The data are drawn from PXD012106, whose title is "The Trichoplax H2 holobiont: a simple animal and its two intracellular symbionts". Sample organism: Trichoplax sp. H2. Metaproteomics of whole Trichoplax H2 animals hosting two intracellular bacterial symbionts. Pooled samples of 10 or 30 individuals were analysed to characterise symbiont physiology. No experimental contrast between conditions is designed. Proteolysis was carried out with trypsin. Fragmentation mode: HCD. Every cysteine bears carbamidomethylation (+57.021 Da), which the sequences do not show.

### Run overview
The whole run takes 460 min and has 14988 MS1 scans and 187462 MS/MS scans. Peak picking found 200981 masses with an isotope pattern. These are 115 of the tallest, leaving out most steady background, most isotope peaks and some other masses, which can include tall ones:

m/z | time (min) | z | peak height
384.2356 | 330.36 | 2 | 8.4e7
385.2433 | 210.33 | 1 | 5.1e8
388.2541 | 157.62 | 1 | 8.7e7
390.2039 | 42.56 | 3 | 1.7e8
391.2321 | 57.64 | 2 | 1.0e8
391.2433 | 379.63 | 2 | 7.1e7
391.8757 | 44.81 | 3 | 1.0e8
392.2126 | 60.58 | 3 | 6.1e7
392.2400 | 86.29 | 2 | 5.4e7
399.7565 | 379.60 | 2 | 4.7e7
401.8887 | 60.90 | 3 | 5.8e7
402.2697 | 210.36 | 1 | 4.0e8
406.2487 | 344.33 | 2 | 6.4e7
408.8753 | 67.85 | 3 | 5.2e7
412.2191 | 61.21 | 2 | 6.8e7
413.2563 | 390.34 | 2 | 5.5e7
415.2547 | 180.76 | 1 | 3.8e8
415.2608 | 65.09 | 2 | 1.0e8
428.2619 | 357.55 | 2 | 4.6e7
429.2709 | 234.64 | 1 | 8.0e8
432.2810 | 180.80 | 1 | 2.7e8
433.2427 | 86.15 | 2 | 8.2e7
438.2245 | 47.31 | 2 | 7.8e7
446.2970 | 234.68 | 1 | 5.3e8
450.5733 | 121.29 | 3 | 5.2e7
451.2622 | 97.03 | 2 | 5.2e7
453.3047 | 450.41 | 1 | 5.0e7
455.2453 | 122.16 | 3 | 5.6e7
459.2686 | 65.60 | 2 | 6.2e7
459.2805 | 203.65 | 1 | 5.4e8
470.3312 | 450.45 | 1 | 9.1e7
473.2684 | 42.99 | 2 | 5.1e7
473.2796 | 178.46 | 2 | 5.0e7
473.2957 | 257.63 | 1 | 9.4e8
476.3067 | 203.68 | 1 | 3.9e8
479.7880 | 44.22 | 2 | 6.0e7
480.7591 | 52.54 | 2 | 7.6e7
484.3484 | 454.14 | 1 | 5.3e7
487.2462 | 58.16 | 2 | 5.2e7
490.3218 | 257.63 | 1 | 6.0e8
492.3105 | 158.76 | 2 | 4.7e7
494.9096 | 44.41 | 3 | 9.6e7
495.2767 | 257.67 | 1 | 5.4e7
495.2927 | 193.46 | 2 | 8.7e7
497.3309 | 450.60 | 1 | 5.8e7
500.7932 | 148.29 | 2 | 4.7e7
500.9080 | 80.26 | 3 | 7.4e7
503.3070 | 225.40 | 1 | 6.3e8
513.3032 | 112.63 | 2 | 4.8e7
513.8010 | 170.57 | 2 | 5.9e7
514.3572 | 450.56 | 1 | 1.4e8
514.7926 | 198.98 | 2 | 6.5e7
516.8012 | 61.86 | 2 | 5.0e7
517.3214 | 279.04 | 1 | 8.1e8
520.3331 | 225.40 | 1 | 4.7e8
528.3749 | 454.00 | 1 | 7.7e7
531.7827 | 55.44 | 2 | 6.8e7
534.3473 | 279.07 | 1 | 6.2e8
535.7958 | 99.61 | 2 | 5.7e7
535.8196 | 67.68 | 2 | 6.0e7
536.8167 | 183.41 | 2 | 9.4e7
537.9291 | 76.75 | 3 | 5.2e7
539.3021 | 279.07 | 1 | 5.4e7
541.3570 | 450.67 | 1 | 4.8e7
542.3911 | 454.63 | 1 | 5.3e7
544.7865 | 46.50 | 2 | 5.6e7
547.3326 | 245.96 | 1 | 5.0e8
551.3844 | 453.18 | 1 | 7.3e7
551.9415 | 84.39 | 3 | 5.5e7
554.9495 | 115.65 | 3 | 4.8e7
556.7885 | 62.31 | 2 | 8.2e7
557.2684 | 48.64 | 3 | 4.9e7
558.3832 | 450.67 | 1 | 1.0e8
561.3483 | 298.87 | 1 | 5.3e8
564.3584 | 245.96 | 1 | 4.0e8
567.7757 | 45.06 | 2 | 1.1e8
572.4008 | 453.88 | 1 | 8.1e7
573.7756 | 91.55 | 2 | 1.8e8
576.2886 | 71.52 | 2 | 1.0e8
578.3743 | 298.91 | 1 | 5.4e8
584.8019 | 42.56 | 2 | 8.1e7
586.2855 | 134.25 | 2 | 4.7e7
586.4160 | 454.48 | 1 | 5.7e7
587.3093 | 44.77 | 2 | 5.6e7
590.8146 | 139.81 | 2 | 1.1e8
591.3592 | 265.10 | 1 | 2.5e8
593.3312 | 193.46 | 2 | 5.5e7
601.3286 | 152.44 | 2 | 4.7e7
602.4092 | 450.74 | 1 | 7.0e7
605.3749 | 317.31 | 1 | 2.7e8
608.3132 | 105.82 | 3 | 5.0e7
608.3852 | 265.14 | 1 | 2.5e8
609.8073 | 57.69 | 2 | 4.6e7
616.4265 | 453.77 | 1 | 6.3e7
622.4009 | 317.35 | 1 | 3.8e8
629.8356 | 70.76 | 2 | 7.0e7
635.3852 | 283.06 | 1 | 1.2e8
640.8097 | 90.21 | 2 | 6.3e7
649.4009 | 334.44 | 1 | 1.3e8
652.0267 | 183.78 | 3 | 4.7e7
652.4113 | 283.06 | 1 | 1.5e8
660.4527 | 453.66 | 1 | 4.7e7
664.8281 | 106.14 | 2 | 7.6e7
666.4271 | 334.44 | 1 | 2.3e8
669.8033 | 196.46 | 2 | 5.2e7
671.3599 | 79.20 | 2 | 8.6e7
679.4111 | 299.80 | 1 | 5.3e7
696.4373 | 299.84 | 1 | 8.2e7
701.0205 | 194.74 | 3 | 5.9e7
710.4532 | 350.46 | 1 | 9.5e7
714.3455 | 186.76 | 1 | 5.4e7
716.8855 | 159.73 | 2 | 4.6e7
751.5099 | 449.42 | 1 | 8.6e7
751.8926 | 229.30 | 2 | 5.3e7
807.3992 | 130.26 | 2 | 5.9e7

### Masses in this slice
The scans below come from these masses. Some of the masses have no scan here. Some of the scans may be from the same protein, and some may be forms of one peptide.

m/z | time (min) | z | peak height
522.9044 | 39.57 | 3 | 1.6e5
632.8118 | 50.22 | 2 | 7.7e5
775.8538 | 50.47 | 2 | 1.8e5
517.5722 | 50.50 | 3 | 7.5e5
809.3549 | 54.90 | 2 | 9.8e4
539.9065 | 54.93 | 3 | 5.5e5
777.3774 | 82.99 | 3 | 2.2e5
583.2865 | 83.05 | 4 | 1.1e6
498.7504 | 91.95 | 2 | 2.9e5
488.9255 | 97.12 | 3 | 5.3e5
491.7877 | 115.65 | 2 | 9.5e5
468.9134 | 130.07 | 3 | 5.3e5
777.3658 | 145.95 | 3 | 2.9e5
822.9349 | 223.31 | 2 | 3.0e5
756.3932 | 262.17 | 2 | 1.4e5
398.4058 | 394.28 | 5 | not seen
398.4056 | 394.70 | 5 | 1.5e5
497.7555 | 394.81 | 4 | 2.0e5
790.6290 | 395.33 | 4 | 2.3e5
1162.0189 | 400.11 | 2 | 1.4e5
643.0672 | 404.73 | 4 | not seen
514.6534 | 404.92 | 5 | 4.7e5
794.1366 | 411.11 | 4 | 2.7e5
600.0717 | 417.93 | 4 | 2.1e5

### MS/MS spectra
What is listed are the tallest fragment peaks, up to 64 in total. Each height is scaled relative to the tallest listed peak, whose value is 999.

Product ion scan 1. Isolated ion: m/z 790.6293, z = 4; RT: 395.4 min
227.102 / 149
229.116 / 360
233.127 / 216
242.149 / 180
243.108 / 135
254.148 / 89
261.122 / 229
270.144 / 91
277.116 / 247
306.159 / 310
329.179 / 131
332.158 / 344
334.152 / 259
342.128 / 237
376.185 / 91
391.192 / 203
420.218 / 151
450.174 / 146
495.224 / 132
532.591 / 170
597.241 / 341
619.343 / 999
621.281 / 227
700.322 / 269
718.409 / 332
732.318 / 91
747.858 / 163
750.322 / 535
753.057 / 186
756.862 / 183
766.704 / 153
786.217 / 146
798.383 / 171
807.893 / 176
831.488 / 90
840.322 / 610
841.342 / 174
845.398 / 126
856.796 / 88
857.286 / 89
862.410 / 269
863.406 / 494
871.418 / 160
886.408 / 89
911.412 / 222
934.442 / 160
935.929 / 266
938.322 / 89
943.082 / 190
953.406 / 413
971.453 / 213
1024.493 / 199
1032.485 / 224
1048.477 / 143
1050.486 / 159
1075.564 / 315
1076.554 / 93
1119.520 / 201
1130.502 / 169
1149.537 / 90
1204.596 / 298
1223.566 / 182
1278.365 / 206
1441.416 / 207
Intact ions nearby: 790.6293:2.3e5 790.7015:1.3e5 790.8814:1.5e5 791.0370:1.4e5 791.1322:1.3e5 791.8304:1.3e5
Sequence: VVHTNSIYHCSTITQEAVANAIETESER
Probability: 0.90
Protein: Aminotransferase class I/classII large domain-containing protein (TRIADDRAFT_20976, B3RNG4, Trichoplax adhaerens)
Fragment matches:
  242.149 int. AVA
  391.192 y3
  621.281 y5
  700.322 b12 2+
  732.318 y6-H2O
  747.858 b13-H2O 2+
  750.322 y6
  756.862 b13 2+
  798.383 b14-H2O 2+
  845.398 y7-H2O
  862.410 b15-H2O 2+
  863.406 y7
  871.418 b15 2+
  934.442 y8
  935.929 b16 2+
  971.453 b17 2+
  1048.477 y9
  1119.520 y10

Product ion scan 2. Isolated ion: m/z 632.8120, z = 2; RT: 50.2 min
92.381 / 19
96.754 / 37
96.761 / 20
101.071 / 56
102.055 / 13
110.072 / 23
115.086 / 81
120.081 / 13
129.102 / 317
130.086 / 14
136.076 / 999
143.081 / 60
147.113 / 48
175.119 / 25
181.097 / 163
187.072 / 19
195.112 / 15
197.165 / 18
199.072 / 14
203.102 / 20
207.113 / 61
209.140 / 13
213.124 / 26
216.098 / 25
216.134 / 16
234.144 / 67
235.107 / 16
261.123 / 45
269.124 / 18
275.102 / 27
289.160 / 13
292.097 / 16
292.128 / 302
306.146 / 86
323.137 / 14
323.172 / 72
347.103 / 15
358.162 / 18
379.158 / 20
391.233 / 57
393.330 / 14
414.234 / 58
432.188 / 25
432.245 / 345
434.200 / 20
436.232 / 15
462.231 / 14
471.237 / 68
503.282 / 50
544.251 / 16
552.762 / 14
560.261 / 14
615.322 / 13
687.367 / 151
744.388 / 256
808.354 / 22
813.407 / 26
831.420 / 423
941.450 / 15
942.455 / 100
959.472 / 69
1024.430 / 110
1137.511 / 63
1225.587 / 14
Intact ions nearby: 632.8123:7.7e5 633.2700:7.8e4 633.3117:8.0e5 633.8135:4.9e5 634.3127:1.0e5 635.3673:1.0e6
Sequence: AAYQSGPSAPTSK
Probability: 0.99
Protein: Translation initiation factor eIF2B subunit gamma (TRIADDRAFT_58011, B3S2F9, Trichoplax adhaerens)
Fragment matches:
  101.071 Imm-Q
  115.086 a2
  129.102 y1-H2O
  130.086 y1-NH3
  136.076 Imm-Y
  143.081 b2
  147.113 y1
  207.113 int. AY-CO
  216.098 int. QS
  216.134 y2-H2O
  234.144 y2
  235.107 int. AY
  292.128 int. YQ
  306.146 b3
  379.158 int. YQS
  414.234 y4-H2O
  432.245 y4
  434.200 b4
  471.237 y10-H2O 2+
  503.282 y5
  687.367 y7
  744.388 y8
  813.407 y9-H2O
  831.420 y9
  942.455 y10-NH3
  959.472 y10

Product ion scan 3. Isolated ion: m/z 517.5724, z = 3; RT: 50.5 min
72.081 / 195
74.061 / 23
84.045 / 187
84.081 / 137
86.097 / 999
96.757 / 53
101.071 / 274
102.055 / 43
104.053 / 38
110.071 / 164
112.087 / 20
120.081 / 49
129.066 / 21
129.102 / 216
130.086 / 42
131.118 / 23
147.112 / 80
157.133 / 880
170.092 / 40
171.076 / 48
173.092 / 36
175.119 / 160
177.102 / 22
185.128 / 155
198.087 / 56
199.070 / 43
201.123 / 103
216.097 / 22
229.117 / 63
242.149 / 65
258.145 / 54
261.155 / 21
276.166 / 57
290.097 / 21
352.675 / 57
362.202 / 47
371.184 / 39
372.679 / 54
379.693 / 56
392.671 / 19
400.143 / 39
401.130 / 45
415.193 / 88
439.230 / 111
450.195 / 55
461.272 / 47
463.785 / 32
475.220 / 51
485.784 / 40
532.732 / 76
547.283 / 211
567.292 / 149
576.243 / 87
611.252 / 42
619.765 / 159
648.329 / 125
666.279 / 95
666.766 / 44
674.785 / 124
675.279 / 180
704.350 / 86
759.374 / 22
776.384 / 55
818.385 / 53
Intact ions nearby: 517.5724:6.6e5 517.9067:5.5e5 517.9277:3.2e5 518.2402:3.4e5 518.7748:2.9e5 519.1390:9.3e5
Sequence: AIQSSDMNHQYTR
Probability: 0.99
Protein: Aminotransferase class I/classII large domain-containing protein (TRIADDRAFT_20976, B3RNG4, Trichoplax adhaerens)
Fragment matches:
  74.061 Imm-T
  84.045 Imm-Q-NH3
  86.097 Imm-L/I
  101.071 Imm-Q
  104.053 Imm-M
  110.071 Imm-H
  112.087 Imm-R-NH3
  157.133 a2
  175.119 y1
  185.128 b2
  198.087 int. QS-H2O
  216.097 int. QS
  242.149 int. IQ
  276.166 y2
  290.097 int. SSD
  352.675 y5 2+
  439.230 y3
  475.220 y7 2+
  532.732 y8 2+
  567.292 y4
  576.243 y9 2+
  611.252 y10-NH3 2+
  619.765 y10 2+
  674.785 y11-H2O 2+
  675.279 y11-NH3 2+
  704.350 y5
  818.385 y6

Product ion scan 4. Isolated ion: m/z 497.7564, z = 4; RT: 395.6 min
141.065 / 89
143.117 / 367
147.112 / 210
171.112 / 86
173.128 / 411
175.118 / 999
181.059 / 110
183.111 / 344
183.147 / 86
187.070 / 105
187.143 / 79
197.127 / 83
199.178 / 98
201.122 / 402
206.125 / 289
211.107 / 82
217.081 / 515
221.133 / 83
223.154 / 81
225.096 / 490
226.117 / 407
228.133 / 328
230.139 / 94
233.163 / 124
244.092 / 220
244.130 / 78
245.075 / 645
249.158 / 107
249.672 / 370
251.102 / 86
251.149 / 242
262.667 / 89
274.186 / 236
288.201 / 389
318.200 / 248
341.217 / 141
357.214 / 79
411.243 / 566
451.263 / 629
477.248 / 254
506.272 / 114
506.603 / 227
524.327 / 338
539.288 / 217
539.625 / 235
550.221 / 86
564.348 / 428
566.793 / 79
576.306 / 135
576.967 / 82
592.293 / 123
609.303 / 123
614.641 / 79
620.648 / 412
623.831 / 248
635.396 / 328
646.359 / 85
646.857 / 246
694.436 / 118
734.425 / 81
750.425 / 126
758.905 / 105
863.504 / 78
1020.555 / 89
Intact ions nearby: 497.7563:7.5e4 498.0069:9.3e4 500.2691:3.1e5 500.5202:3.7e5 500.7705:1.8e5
Sequence: GADEVSHWDKIDHPIIR
Probability: 0.99
Protein: 2-oxoisovalerate dehydrogenase subunit alpha (TRIADDRAFT_63370, B3S5B4, Trichoplax adhaerens)
Fragment matches:
  175.118 y1
  244.092 b3
  249.672 y4 2+
  288.201 y2
  318.200 y5 2+
  357.214 int. DKI
  506.272 y12 3+
  539.288 y13 3+
  539.625 y13 3+ 13C
  620.648 y15 3+
  635.396 y5
  646.857 y10 2+
  750.425 y6
  758.905 y12 2+
  863.504 y7

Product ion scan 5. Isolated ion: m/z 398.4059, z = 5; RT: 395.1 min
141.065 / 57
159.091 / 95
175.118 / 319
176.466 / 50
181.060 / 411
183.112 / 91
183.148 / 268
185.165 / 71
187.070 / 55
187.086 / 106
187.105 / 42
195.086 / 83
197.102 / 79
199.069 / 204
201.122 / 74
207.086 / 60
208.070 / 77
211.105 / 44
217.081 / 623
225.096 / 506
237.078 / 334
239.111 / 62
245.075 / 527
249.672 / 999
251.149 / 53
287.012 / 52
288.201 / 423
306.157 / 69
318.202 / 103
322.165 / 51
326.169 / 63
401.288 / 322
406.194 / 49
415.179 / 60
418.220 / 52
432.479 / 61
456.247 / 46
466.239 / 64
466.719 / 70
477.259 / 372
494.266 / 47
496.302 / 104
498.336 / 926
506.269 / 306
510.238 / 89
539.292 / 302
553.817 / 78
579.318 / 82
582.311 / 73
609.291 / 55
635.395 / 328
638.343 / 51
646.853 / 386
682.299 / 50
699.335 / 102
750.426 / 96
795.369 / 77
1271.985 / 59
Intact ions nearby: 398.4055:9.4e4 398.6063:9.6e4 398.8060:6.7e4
The same neutral mass as scan 4, in a different charge state and at about the same time. Recurring here: scan 4's y2, y4 2+, y5, y5 2+, y6, y10 2+, y12 3+ and y13 3+.
Sequence: GADEVSHWDKIDHPIIR
Probability: 0.99
Protein: 2-oxoisovalerate dehydrogenase subunit alpha (TRIADDRAFT_63370, B3S5B4, Trichoplax adhaerens)
Fragment matches:
  159.091 Imm-W
  175.118 y1
  187.070 int. AD
  187.105 int. VS
  197.102 int. SH-CO
  207.086 int. SH-H2O
  217.081 int. DE-CO
  225.096 int. SH
  245.075 int. DE
  249.672 y4 2+
  288.201 y2
  318.202 y5 2+
  401.288 y3
  415.179 int. ADEV
  477.259 y11 3+
  494.266 int. KIDH
  496.302 y8 2+
  498.336 y4
  506.269 y12 3+
  539.292 y13 3+
  553.817 y9 2+
  582.311 y14 3+
  635.395 y5
  638.343 y10-NH3 2+
  646.853 y10 2+
  750.426 y6

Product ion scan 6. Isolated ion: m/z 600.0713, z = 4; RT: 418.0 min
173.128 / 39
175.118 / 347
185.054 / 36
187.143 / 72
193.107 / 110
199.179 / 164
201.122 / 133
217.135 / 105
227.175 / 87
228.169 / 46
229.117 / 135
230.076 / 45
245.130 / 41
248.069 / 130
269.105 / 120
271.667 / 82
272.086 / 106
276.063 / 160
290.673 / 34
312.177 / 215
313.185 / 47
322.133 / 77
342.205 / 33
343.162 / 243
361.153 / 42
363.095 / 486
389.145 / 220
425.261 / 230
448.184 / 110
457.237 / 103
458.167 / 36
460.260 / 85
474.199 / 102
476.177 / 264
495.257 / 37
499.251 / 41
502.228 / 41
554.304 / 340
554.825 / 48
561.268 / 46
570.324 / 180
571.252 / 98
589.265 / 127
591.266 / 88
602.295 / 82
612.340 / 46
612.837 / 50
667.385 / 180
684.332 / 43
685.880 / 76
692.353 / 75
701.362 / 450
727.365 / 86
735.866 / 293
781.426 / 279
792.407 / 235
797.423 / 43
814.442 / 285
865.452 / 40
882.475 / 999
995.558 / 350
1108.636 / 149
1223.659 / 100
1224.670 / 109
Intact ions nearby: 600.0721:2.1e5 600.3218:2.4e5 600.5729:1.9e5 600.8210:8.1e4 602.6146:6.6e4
Sequence: VKNDLMILSCDLITNLELHR
Probability: 0.99
Protein: Translation initiation factor eIF2B subunit gamma (TRIADDRAFT_58011, B3S2F9, Trichoplax adhaerens)
Fragment matches:
  173.128 int. LS-CO
  175.118 y1
  199.179 int. IL-CO
  201.122 int. LS
  217.135 int. LM-CO
  227.175 int. IL
  228.169 b2
  229.117 int. DL
  230.076 int. ND
  245.130 int. LM
  248.069 int. SC
  276.063 int. CD
  312.177 y2
  343.162 int. NDL
  361.153 int. LSC
  363.095 int. SCD
  389.145 int. CDL
  425.261 y3
  457.237 b4
  474.199 int. NDLM
  476.177 int. LSCD
  502.228 int. CDLI
  554.304 y4
  554.825 y9 2+
  570.324 b5
  612.340 y10 2+
  612.837 y10 2+ 13C
  667.385 y5
  684.332 b6-NH3
  692.353 y11 2+
  701.362 b6
  735.866 y12 2+
  781.426 y6
  792.407 y13 2+
  797.423 b7-NH3
  814.442 b7
  865.452 y7-NH3
  882.475 y7
  995.558 y8
  1108.636 y9
  1223.659 y10
  1224.670 y10 13C

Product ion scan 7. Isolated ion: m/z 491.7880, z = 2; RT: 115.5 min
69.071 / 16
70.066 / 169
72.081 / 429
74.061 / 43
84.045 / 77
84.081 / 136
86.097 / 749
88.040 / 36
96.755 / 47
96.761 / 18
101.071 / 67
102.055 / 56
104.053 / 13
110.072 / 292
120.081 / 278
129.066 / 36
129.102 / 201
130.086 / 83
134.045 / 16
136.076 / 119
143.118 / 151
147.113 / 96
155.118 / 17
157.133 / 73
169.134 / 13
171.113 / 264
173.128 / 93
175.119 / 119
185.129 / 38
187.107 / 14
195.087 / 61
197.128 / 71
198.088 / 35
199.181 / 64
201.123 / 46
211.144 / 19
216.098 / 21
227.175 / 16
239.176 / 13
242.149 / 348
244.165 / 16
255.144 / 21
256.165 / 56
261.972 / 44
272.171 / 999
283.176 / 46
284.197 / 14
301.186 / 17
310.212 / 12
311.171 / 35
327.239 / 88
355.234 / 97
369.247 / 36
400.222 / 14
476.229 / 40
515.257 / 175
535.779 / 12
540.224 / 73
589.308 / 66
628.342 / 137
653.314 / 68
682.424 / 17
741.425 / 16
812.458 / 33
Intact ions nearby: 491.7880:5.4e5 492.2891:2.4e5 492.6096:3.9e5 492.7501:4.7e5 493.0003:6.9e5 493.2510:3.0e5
Sequence: VAALIGADPR
Probability: 0.99
Protein: cysteine desulfurase (TRIADDRAFT_18881, B3RJD7, Trichoplax adhaerens)
Fragment matches:
  70.066 Imm-P
  72.081 Imm-V
  86.097 Imm-L/I
  88.040 Imm-D
  101.071 int. GA-CO
  129.066 int. GA
  143.118 a2
  157.133 int. AL-CO
  171.113 b2
  175.119 y1
  185.129 int. AL
  199.181 int. LI-CO
  227.175 int. LI
  242.149 b3
  255.144 y2-NH3
  256.165 int. AAL
  272.171 y2
  284.197 int. LIG
  327.239 a4
  355.234 b4
  369.247 int. AALI
  515.257 y5
  628.342 y6
  741.425 y7
  812.458 y8

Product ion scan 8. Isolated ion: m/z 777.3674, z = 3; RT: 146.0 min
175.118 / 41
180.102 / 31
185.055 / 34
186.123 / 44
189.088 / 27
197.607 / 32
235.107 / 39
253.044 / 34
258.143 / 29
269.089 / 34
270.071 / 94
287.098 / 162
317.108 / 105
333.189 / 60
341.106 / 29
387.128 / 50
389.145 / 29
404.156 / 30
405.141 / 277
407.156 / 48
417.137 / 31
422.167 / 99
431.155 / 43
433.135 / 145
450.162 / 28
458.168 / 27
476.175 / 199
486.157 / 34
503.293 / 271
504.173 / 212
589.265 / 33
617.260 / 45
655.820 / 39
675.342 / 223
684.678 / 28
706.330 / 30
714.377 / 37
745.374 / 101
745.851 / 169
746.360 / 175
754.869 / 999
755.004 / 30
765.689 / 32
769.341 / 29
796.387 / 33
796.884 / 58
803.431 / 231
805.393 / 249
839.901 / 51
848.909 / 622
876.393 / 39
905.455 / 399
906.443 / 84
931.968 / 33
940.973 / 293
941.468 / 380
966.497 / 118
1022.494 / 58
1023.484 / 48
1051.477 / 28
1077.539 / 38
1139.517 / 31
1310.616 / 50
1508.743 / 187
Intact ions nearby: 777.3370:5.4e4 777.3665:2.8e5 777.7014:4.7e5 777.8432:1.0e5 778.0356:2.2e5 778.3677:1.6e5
Sequence: NN[Deamidated]GYAISTPTSEQYKGDGIASR
Probability: 0.90
Protein: 2-oxoisovalerate dehydrogenase subunit alpha (TRIADDRAFT_63370, B3S5B4, Trichoplax adhaerens)
Fragment matches:
  175.118 y1
  186.123 int. KG
  189.088 int. ST
  235.107 int. YA
  269.089 b3-H2O
  270.071 b3-NH3
  287.098 b3
  333.189 y3
  407.156 int. N[Deamidated]GYA
  422.167 a4
  433.135 b4-NH3
  450.162 b4
  503.293 y5
  504.173 b5-NH3
  617.260 b6-NH3
  655.820 y12 2+
  675.342 y7
  706.330 y13 2+
  745.851 y14-H2O 2+
  746.360 y14-NH3 2+
  754.869 y14 2+
  796.387 y15-H2O 2+
  796.884 y15-NH3 2+
  803.431 y8
  805.393 y15 2+
  839.901 y16-H2O 2+
  848.909 y16 2+
  905.455 y17 2+
  931.968 y18-H2O 2+
  940.973 y18 2+
  941.468 y18 2+ 13C
  966.497 y9
  1022.494 y19 2+
  1077.539 y10-NH3
  1310.616 y12
  1508.743 y14

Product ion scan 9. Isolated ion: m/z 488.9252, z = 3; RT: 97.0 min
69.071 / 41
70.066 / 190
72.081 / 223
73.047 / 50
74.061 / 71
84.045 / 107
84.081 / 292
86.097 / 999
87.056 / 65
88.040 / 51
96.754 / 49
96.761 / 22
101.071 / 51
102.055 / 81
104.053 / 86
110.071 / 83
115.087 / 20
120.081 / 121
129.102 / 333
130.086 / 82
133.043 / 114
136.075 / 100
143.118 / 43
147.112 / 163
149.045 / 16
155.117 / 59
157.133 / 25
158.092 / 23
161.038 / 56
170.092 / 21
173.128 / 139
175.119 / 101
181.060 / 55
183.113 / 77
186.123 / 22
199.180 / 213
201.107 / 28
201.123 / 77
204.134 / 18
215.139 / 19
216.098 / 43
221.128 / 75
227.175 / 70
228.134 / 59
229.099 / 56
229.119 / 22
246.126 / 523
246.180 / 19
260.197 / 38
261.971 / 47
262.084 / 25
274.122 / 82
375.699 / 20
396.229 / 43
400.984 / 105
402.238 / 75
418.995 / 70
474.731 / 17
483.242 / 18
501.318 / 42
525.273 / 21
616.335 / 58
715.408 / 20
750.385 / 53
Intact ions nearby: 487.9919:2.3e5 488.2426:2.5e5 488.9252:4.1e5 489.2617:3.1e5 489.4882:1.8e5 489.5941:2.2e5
Sequence: CILLNTPHNPTGK
Probability: 0.90
Lower-ranked matches: CIIINTPHNPTGK [0.05]
Protein: Aminotransferase class I/classII large domain-containing protein (TRIADDRAFT_20976, B3RNG4, Trichoplax adhaerens)
Fragment matches (best match):
  70.066 Imm-P
  74.061 y1 2+
  84.081 Imm-K-NH3
  86.097 Imm-L/I
  87.056 Imm-N
  110.071 Imm-H
  129.102 y1-H2O
  130.086 y1-NH3
  133.043 a1
  147.112 y1
  186.123 y2-H2O
  199.180 int. IL-CO
  204.134 y2
  216.098 int. NT
  227.175 int. IL
  228.134 int. LN
  246.126 a2
  274.122 b2
  375.699 y7 2+
  402.238 y4
  474.731 y9-NH3 2+
  483.242 y9 2+
  750.385 y7

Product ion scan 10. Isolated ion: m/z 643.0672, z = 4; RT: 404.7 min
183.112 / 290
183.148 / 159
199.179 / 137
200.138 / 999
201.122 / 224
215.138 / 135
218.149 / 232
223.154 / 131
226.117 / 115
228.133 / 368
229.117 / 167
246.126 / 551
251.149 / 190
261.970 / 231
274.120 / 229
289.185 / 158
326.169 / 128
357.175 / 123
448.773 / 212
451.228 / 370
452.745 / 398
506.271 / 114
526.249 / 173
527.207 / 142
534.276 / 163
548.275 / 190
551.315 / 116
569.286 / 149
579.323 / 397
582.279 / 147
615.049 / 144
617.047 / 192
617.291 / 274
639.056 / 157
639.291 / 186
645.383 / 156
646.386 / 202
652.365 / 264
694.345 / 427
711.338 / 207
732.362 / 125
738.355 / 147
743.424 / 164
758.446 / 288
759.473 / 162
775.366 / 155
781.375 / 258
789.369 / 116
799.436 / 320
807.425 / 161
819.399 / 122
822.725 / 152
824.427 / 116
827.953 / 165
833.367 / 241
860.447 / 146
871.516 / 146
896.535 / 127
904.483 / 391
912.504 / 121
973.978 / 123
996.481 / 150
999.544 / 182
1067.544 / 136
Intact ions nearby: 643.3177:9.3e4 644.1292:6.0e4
Sequence: NLEEHLEKHQDEYPLDKFER
Probability: 0.90
Protein: 2-oxoisovalerate dehydrogenase subunit alpha (TRIADDRAFT_63370, B3S5B4, Trichoplax adhaerens)
Fragment matches:
  200.138 a2
  226.117 y3 2+
  228.133 b2
  326.169 int. PLD
  357.175 b3
  451.228 y3
  452.745 y7 2+
  526.249 y12 3+
  534.276 y8 2+
  579.323 y4
  694.345 y5
  711.338 y11-H2O 2+
  738.355 y17 3+
  781.375 y18 3+
  807.425 y6
  833.367 b13 2+
  904.483 y7
  973.978 y15 2+
  1067.544 y8

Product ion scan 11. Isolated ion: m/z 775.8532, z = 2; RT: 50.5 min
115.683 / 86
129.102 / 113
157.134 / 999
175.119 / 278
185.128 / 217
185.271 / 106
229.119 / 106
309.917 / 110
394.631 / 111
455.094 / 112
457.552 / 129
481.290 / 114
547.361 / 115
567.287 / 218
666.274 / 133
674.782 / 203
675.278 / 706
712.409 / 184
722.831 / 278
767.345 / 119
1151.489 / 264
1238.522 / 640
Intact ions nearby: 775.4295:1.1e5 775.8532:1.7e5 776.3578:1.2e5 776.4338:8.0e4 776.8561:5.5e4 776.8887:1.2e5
Same neutral mass as scan 3, at another charge and at about the same time. Shared peaks include that scan's b2, y1 and y4.
Sequence: AIQSSDMNHQYTR
Probability: 0.90
Protein: Aminotransferase class I/classII large domain-containing protein (TRIADDRAFT_20976, B3RNG4, Trichoplax adhaerens)
Fragment matches:
  157.134 a2
  175.119 y1
  185.128 b2
  567.287 y4
  674.782 y11-H2O 2+
  675.278 y11-NH3 2+
  767.345 precursor-NH3 2+
  1151.489 y9
  1238.522 y10

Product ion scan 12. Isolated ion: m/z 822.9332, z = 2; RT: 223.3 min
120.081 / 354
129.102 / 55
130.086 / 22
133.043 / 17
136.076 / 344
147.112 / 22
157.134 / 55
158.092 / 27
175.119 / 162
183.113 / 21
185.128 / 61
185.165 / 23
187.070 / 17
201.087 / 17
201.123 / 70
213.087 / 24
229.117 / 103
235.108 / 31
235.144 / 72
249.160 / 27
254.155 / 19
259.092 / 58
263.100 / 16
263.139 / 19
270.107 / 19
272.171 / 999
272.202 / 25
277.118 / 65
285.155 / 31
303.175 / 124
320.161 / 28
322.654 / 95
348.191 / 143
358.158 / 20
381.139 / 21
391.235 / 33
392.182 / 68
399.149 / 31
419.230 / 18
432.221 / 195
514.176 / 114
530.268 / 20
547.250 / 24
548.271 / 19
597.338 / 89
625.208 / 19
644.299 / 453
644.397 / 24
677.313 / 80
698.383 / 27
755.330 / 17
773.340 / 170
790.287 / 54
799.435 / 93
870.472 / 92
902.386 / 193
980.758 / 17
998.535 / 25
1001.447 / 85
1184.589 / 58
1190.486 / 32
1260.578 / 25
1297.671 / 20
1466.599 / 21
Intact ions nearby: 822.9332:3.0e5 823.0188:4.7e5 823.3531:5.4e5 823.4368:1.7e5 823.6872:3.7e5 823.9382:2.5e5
Sequence: ALYLDAQATTPLDPR
Probability: 0.99
Protein: cysteine desulfurase (TRIADDRAFT_18881, B3RJD7, Trichoplax adhaerens)
Fragment matches:
  136.076 Imm-Y
  157.134 a2
  158.092 y1-NH3
  175.119 y1
  185.128 b2
  187.070 int. DA
  201.123 int. LD-CO
  213.087 int. DP
  229.117 int. LD
  272.171 y2
  348.191 b3
  392.182 int. YLD
  597.338 y5
  698.383 y6
  799.435 y7
  870.472 y8
  998.535 y9
  1184.589 y11
  1297.671 y12
Probable second peptide in the scan: YVGVEEPDGEDFEVEEPDEGAR (3+), giving b2 263.139, y3 303.175, b3 320.161, b4 419.230, y4 432.221, y5 547.250, b5 548.271, y6 644.299, b6 677.313, y7 773.340, y8 902.386, y9 1001.447, b11 1190.486, b13 1466.599

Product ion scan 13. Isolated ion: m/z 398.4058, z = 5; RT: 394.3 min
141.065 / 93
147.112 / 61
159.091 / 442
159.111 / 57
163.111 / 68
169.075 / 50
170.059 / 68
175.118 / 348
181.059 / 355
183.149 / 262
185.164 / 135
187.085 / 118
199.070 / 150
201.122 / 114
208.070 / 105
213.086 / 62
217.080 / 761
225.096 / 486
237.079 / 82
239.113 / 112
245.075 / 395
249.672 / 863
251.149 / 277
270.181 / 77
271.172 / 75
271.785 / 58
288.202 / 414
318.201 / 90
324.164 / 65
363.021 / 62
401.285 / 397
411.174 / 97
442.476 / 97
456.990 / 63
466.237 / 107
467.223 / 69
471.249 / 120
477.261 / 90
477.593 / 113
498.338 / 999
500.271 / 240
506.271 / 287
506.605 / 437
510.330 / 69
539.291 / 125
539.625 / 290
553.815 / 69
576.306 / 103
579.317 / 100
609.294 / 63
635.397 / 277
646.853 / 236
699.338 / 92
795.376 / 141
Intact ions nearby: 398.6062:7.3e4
Same precursor as scan 5. Recurring here: that scan's y4 2+, y5, y5 2+, y9 2+, y10 2+, y11 3+, y12 3+ and y13 3+.
Sequence: GADEVSHWDKIDHPIIR
Probability: 0.99
Protein: 2-oxoisovalerate dehydrogenase subunit alpha (TRIADDRAFT_63370, B3S5B4, Trichoplax adhaerens)
Fragment matches:
  159.091 Imm-W
  175.118 y1
  217.080 int. DE-CO
  225.096 int. SH
  245.075 int. DE
  249.672 y4 2+
  271.172 y2-NH3
  288.202 y2
  318.201 y5 2+
  324.164 int. VSH
  401.285 y3
  411.174 int. SHW
  477.261 y11 3+
  477.593 y11 3+ 13C
  498.338 y4
  506.271 y12 3+
  506.605 y12 3+ 13C
  539.291 y13 3+
  553.815 y9 2+
  635.397 y5
  646.853 y10 2+

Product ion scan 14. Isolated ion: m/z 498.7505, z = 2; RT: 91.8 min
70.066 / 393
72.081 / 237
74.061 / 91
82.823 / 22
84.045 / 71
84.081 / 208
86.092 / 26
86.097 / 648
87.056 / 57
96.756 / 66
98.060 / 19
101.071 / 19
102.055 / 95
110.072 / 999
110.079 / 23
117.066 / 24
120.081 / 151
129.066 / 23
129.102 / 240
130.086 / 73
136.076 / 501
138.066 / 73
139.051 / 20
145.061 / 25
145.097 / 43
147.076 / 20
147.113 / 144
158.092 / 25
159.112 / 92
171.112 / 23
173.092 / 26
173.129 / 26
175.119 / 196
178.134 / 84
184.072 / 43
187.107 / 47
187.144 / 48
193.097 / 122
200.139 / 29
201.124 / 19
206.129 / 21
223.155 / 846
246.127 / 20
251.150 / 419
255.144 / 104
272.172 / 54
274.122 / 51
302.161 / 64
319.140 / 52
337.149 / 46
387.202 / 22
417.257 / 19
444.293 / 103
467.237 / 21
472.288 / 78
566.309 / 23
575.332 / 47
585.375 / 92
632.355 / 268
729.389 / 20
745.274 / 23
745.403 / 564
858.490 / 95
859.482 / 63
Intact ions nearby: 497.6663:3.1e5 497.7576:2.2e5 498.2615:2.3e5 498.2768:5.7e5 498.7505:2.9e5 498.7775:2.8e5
Sequence: GSGYGMAVVR
Probability: 0.99
Protein: 2-oxoisovalerate dehydrogenase subunit alpha (TRIADDRAFT_63370, B3S5B4, Trichoplax adhaerens)
Fragment matches:
  72.081 Imm-V
  117.066 a2
  136.076 Imm-Y
  145.061 b2
  158.092 y1-NH3
  175.119 y1
  184.072 b3-H2O
  444.293 y4
  575.332 y5
  632.355 y6

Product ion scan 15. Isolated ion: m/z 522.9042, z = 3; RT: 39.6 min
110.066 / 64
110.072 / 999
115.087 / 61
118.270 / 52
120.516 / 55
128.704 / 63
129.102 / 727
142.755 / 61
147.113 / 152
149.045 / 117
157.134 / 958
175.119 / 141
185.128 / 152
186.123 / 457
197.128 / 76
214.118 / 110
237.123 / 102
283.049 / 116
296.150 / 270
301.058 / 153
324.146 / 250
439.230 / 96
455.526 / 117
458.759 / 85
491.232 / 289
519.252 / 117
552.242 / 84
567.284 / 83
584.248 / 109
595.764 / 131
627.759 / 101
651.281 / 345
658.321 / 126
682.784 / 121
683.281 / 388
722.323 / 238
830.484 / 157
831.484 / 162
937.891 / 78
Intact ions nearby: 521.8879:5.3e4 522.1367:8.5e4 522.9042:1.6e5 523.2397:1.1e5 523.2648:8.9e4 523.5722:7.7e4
Against scan 3, this peptide measures about 16.00 Da heavier. The peaks in common include that scan's b2, y1, y3 and y4. Moved by the same mass, divided by the ion's charge: scan 3's y9 2+ to 584.248, y10 2+ to 627.759.
Sequence: AIQSSDM[Oxidation]NHQYTR
Probability: 0.99
Protein: Aminotransferase class I/classII large domain-containing protein (TRIADDRAFT_20976, B3RNG4, Trichoplax adhaerens)
Fragment matches:
  110.072 Imm-H
  157.134 a2
  175.119 y1
  185.128 b2
  439.230 y3
  567.284 y4
  584.248 y9 2+
  595.764 y10-CH4SO 2+
  627.759 y10 2+
  682.784 y11-H2O 2+
  683.281 y11-NH3 2+

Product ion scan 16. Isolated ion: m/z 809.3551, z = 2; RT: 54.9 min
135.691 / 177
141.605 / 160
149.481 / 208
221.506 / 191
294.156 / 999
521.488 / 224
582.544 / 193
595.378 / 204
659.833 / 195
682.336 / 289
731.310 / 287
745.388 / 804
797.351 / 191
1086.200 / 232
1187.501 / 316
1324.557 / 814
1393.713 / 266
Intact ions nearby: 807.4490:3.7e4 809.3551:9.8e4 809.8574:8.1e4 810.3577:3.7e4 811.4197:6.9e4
Sequence: VGHHSTSDDWSAYR
Probability: 0.90
Protein: 2-oxoisovalerate dehydrogenase subunit alpha (TRIADDRAFT_63370, B3S5B4, Trichoplax adhaerens)
Fragment matches:
  294.156 b3
  682.336 y5
  731.310 y12 2+
  797.351 y6
  1187.501 y10
  1324.557 y11

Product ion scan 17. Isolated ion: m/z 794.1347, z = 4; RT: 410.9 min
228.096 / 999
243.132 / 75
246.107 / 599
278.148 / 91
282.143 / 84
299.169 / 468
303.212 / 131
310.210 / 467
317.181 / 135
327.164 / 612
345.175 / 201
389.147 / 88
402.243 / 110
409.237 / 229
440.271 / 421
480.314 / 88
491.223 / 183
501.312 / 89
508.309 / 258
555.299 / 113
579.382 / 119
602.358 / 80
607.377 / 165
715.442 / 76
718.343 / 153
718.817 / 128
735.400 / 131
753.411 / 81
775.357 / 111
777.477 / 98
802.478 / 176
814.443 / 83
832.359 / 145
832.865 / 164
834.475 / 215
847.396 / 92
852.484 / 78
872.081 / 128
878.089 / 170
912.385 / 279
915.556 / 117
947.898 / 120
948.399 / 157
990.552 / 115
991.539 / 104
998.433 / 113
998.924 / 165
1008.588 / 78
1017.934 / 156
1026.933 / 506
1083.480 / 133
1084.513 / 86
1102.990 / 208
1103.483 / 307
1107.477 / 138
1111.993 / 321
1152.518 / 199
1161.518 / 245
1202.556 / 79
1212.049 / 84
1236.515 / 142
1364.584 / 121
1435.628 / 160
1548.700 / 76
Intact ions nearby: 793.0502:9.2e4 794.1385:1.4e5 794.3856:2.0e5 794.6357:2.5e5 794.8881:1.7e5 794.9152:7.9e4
Sequence: SGTVPTPLVVGLGTACDIAQEEMEYDHKR
Probability: 0.99
Protein: cysteine desulfurase (TRIADDRAFT_18881, B3RJD7, Trichoplax adhaerens)
Fragment matches:
  228.096 b3-H2O
  246.107 b3
  278.148 y4 2+
  303.212 y2
  310.210 int. PLV
  317.181 a4
  327.164 b4-H2O
  345.175 b4
  389.147 int. CDI
  440.271 y3
  508.309 int. PTPLV
  555.299 y4
  579.382 int. PLVVGL
  607.377 int. PTPLVV
  735.400 b8-H2O
  753.411 b8
  832.359 y13 2+
  832.865 y13 2+ 13C
  834.475 b9-H2O
  847.396 y6
  852.484 b9
  912.385 y14 2+
  947.898 y15 2+
  948.399 y15 2+ 13C
  990.552 b11-H2O
  998.433 y16 2+
  1008.588 b11
  1017.934 y17-H2O 2+
  1026.933 y17 2+
  1083.480 y18 2+
  1102.990 y19-H2O 2+
  1103.483 y19-NH3 2+
  1107.477 y8
  1111.993 y19 2+
  1152.518 y20-H2O 2+
  1161.518 y20 2+
  1202.556 y21-NH3 2+
  1236.515 y9
  1364.584 y10
  1435.628 y11
  1548.700 y12

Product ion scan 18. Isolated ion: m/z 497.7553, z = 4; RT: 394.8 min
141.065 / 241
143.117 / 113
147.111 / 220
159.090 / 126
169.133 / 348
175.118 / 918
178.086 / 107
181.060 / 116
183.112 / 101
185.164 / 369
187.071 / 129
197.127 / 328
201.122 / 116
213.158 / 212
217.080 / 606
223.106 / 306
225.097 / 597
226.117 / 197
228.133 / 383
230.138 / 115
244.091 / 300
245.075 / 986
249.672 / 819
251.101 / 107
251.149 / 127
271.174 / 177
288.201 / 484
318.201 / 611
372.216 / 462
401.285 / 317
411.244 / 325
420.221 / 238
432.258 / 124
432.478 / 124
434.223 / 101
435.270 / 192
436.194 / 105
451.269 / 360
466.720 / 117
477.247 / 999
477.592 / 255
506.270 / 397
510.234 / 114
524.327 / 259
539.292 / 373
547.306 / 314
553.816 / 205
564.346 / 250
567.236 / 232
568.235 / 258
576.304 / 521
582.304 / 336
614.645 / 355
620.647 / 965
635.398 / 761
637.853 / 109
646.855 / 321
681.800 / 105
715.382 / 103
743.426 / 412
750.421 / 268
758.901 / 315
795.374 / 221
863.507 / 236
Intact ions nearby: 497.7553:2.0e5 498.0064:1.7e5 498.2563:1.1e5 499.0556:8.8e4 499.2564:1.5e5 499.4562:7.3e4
The same neutral mass as scan 13, in a different charge state. The peaks in common include scan 13's y3, y4 2+, y5, y5 2+, y9 2+, y10 2+, y12 3+ and y13 3+.
Sequence: GADEVSHWDKIDHPIIR
Probability: 0.99
Protein: 2-oxoisovalerate dehydrogenase subunit alpha (TRIADDRAFT_63370, B3S5B4, Trichoplax adhaerens)
Fragment matches:
  159.090 Imm-W
  175.118 y1
  187.071 int. AD
  217.080 int. DE-CO
  225.097 int. SH
  244.091 b3
  245.075 int. DE
  249.672 y4 2+
  271.174 y2-NH3
  288.201 y2
  318.201 y5 2+
  401.285 y3
  432.258 y7 2+
  506.270 y12 3+
  539.292 y13 3+
  553.816 y9 2+
  582.304 y14 3+
  620.647 y15 3+
  635.398 y5
  637.853 y10-H2O 2+
  646.855 y10 2+
  715.382 y11 2+
  750.421 y6
  758.901 y12 2+
  863.507 y7

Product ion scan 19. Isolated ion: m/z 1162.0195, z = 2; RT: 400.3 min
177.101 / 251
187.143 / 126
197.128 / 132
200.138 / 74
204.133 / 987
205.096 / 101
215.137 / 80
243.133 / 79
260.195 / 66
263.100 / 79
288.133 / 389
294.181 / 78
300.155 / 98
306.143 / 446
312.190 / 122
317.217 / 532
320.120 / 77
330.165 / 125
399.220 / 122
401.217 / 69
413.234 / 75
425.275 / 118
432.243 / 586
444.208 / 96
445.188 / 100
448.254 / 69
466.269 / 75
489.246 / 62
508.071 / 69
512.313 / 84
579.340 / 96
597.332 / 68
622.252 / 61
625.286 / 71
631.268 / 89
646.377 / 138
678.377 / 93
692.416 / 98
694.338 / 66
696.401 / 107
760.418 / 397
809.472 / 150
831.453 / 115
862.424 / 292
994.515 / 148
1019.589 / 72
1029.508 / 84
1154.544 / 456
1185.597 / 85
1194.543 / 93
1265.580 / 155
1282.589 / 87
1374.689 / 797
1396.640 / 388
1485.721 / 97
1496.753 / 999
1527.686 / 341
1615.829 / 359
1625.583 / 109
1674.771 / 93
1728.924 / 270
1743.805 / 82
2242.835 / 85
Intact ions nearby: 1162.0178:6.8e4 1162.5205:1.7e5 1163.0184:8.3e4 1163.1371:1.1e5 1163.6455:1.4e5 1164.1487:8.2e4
Sequence: GFTLDDFMNQCYANTLDIGK
Probability: 0.99
Protein: 2-oxoisovalerate dehydrogenase subunit alpha (TRIADDRAFT_63370, B3S5B4, Trichoplax adhaerens)
Fragment matches:
  177.101 a2
  187.143 int. TL-CO
  197.128 int. TL-H2O
  204.133 y2
  205.096 b2
  215.137 int. TL
  263.100 int. DF
  288.133 b3-H2O
  306.143 b3
  317.217 y3
  330.165 int. TLD
  399.220 int. LDIG
  401.217 b4-H2O
  432.243 y4
  444.208 int. NTLD
  445.188 int. TLDD
  631.268 b6-H2O
  646.377 y6
  760.418 y7
  831.453 y8
  994.515 y9
  1154.544 y10
  1265.580 y11-NH3
  1396.640 y12
  1527.686 y13

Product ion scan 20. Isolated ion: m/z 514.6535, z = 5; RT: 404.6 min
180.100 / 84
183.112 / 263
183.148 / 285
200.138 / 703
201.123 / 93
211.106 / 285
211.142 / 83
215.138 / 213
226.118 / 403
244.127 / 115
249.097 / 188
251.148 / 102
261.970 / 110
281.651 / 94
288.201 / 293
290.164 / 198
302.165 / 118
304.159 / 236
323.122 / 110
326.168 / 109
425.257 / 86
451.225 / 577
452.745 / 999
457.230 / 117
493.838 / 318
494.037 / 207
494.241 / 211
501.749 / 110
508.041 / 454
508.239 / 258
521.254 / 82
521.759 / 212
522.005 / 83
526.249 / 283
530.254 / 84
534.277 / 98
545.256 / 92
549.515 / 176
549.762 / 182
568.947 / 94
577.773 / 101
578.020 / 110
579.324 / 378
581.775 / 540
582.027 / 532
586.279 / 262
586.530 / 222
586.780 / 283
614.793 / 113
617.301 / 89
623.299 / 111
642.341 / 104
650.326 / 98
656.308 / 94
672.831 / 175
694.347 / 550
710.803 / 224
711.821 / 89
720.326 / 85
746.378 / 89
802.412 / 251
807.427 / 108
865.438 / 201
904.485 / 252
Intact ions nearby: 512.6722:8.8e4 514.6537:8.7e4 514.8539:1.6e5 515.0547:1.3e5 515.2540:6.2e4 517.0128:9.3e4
The same neutral mass as scan 10, in a different charge state and at about the same time. Recurring here: that scan's y3 2+, y4, y5, y6, y7, y7 2+, y8 2+ and y12 3+.
Sequence: NLEEHLEKHQDEYPLDKFER
Probability: 0.99
Protein: 2-oxoisovalerate dehydrogenase subunit alpha (TRIADDRAFT_63370, B3S5B4, Trichoplax adhaerens)
Fragment matches:
  183.148 int. PL-CO
  200.138 a2
  211.106 b2-NH3
  211.142 int. PL
  226.118 y3 2+
  244.127 int. DK
  251.148 int. HL
  281.651 y4-NH3 2+
  290.164 y4 2+
  302.165 y7 3+
  304.159 y2
  326.168 int. PLD
  451.225 y3
  452.745 y7 2+
  526.249 y12 3+
  534.277 y8 2+
  568.947 y13 3+
  579.324 y4
  656.308 y10 2+
  694.347 y5
  711.821 y11-NH3 2+
  807.427 y6
  904.485 y7

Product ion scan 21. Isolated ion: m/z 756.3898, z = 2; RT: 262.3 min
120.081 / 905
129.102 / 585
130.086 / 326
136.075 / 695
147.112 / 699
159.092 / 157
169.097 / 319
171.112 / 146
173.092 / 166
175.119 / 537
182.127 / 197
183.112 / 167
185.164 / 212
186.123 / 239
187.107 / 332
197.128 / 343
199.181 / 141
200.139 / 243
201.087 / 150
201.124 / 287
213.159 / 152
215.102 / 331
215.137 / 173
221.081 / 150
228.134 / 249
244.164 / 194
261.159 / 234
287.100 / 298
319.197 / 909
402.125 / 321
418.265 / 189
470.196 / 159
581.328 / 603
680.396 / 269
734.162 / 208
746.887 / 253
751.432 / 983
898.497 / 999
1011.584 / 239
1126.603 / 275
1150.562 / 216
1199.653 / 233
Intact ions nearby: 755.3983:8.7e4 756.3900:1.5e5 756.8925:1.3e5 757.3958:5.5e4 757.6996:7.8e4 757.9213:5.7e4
Sequence: VDGNDLFAVYVATK
Probability: 0.99
Protein: 2-oxoisovalerate dehydrogenase subunit alpha (TRIADDRAFT_63370, B3S5B4, Trichoplax adhaerens)
Fragment matches:
  120.081 Imm-F
  129.102 y1-H2O
  130.086 y1-NH3
  136.075 Imm-Y
  147.112 y1
  171.112 int. AV
  173.092 int. AT
  187.107 a2
  215.102 b2
  261.159 int. LF
  287.100 int. DGN
  319.197 y3
  402.125 int. DGND
  418.265 y4
  581.328 y5
  680.396 y6
  751.432 y7
  898.497 y8
  1011.584 y9
  1126.603 y10

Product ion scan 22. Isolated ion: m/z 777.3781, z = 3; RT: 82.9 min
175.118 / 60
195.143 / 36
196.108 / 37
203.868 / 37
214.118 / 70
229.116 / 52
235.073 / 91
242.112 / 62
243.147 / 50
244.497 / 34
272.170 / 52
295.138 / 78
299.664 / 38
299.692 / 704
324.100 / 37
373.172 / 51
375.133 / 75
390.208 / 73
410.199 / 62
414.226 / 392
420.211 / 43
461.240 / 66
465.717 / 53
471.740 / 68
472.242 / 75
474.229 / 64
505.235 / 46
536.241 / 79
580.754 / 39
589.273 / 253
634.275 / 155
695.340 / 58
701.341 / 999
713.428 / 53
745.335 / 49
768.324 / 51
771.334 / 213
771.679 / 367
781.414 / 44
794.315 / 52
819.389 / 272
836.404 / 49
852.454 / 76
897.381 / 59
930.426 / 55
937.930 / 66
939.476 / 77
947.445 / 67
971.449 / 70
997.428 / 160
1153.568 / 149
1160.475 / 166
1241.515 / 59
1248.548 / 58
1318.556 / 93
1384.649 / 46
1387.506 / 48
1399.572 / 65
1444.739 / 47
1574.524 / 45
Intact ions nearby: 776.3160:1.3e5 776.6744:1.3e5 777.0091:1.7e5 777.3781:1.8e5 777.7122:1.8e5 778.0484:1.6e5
Sequence: LDARPEVASVDTEQGKEDNTR
Probability: 0.99
Protein: Translation initiation factor eIF2B subunit gamma (TRIADDRAFT_58011, B3S2F9, Trichoplax adhaerens)
Fragment matches:
  175.118 y1
  229.116 b2
  373.172 y6-NH3 2+
  390.208 y3
  410.199 y7 2+
  461.240 b9-H2O 2+
  465.717 y8-NH3 2+
  474.229 y8 2+
  505.235 y4
  580.754 y10-NH3 2+
  589.273 y10 2+
  634.275 y5
  701.341 y19 3+
  745.335 y6-NH3
  781.414 b7
  819.389 y7
  852.454 b8
  930.426 y8-NH3
  937.930 y17 2+
  939.476 b9
  947.445 y8
  1153.568 b11

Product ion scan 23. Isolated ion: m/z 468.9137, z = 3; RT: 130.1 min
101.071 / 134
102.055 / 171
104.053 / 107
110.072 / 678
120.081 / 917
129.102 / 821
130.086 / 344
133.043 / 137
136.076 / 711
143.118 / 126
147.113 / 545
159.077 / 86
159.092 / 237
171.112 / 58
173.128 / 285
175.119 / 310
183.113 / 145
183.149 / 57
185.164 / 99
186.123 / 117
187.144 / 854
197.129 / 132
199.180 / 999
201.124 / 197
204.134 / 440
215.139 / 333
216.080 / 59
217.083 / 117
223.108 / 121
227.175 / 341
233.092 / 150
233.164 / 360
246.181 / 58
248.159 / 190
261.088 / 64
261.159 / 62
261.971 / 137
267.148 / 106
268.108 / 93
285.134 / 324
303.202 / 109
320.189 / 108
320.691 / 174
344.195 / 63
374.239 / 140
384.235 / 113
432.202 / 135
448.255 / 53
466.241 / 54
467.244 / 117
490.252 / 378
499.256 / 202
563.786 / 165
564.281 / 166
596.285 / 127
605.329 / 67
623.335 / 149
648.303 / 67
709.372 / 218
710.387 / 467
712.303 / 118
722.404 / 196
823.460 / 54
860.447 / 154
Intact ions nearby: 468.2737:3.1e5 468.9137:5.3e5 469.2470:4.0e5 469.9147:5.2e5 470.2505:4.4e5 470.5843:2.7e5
Sequence: IFFHTDAAQAVGK
Probability: 0.99
Protein: cysteine desulfurase (TRIADDRAFT_18881, B3RJD7, Trichoplax adhaerens)
Fragment matches:
  101.071 Imm-Q
  110.072 Imm-H
  120.081 Imm-F
  129.102 y1-H2O
  130.086 y1-NH3
  147.113 y1
  186.123 y2-H2O
  204.134 y2
  233.164 a2
  261.159 b2
  303.202 y3
  374.239 y4
  432.202 int. FFH
  490.252 y10-H2O 2+
  499.256 y10 2+
  563.786 y11-H2O 2+
  564.281 y11-NH3 2+
  860.447 y9

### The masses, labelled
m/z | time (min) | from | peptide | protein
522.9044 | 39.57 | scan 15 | AIQSSDM[Oxidation]NHQYTR | Aminotransferase class I/classII large domain-containing protein (B3RNG4)
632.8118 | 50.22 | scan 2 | AAYQSGPSAPTSK | Translation initiation factor eIF2B subunit gamma (B3S2F9)
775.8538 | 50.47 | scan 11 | AIQSSDMNHQYTR | Aminotransferase class I/classII large domain-containing protein (B3RNG4)
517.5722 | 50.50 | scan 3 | AIQSSDMNHQYTR | Aminotransferase class I/classII large domain-containing protein (B3RNG4)
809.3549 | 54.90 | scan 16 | VGHHSTSDDWSAYR | 2-oxoisovalerate dehydrogenase subunit alpha (B3S5B4)
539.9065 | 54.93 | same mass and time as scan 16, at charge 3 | VGHHSTSDDWSAYR | 2-oxoisovalerate dehydrogenase subunit alpha (B3S5B4)
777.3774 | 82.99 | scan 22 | LDARPEVASVDTEQGKEDNTR | Translation initiation factor eIF2B subunit gamma (B3S2F9)
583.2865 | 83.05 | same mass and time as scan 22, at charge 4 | LDARPEVASVDTEQGKEDNTR | Translation initiation factor eIF2B subunit gamma (B3S2F9)
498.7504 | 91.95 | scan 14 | GSGYGMAVVR | 2-oxoisovalerate dehydrogenase subunit alpha (B3S5B4)
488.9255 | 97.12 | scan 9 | CILLNTPHNPTGK | Aminotransferase class I/classII large domain-containing protein (B3RNG4)
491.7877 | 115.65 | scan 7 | VAALIGADPR | cysteine desulfurase (B3RJD7)
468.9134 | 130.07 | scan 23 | IFFHTDAAQAVGK | cysteine desulfurase (B3RJD7)
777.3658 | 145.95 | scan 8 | NN[Deamidated]GYAISTPTSEQYKGDGIASR | 2-oxoisovalerate dehydrogenase subunit alpha (B3S5B4)
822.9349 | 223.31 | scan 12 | ALYLDAQATTPLDPR | cysteine desulfurase (B3RJD7)
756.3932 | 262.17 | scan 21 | VDGNDLFAVYVATK | 2-oxoisovalerate dehydrogenase subunit alpha (B3S5B4)
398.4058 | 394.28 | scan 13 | GADEVSHWDKIDHPIIR | 2-oxoisovalerate dehydrogenase subunit alpha (B3S5B4)
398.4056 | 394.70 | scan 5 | GADEVSHWDKIDHPIIR | 2-oxoisovalerate dehydrogenase subunit alpha (B3S5B4)
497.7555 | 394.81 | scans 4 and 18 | GADEVSHWDKIDHPIIR | 2-oxoisovalerate dehydrogenase subunit alpha (B3S5B4)
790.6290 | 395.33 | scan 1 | VVHTNSIYHCSTITQEAVANAIETESER | Aminotransferase class I/classII large domain-containing protein (B3RNG4)
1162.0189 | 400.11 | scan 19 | GFTLDDFMNQCYANTLDIGK | 2-oxoisovalerate dehydrogenase subunit alpha (B3S5B4)
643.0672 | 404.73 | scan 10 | NLEEHLEKHQDEYPLDKFER | 2-oxoisovalerate dehydrogenase subunit alpha (B3S5B4)
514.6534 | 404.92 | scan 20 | NLEEHLEKHQDEYPLDKFER | 2-oxoisovalerate dehydrogenase subunit alpha (B3S5B4)
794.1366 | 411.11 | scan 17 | SGTVPTPLVVGLGTACDIAQEEMEYDHKR | cysteine desulfurase (B3RJD7)
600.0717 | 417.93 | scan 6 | VKNDLMILSCDLITNLELHR | Translation initiation factor eIF2B subunit gamma (B3S2F9)

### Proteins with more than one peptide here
- Scans 1, 3, 9, 11 and 15: 3 peptides of Aminotransferase class I/classII large domain-containing protein (TRIADDRAFT_20976, B3RNG4, Trichoplax adhaerens). These scans cover residues 57-69, 177-189 and 271-298 of its 422 residues.
- Scans 2, 6 and 22: 3 peptides of Translation initiation factor eIF2B subunit gamma (TRIADDRAFT_58011, B3S2F9, Trichoplax adhaerens). These scans cover residues 101-120, 243-263 and 390-402 of its 532 residues.
- Scans 4, 5, 8, 10, 13, 14, 16, 18, 19, 20 and 21: 7 peptides of 2-oxoisovalerate dehydrogenase subunit alpha (TRIADDRAFT_63370, B3S5B4, Trichoplax adhaerens). These scans cover residues 64-83, 162-207, 229-259 and 322-341 of its 341 residues.
- Scans 7, 12, 17 and 23: 4 peptides of cysteine desulfurase (TRIADDRAFT_18881, B3RJD7, Trichoplax adhaerens). These scans cover residues 4-18, 56-65, 179-191 and 245-273 of its 409 residues.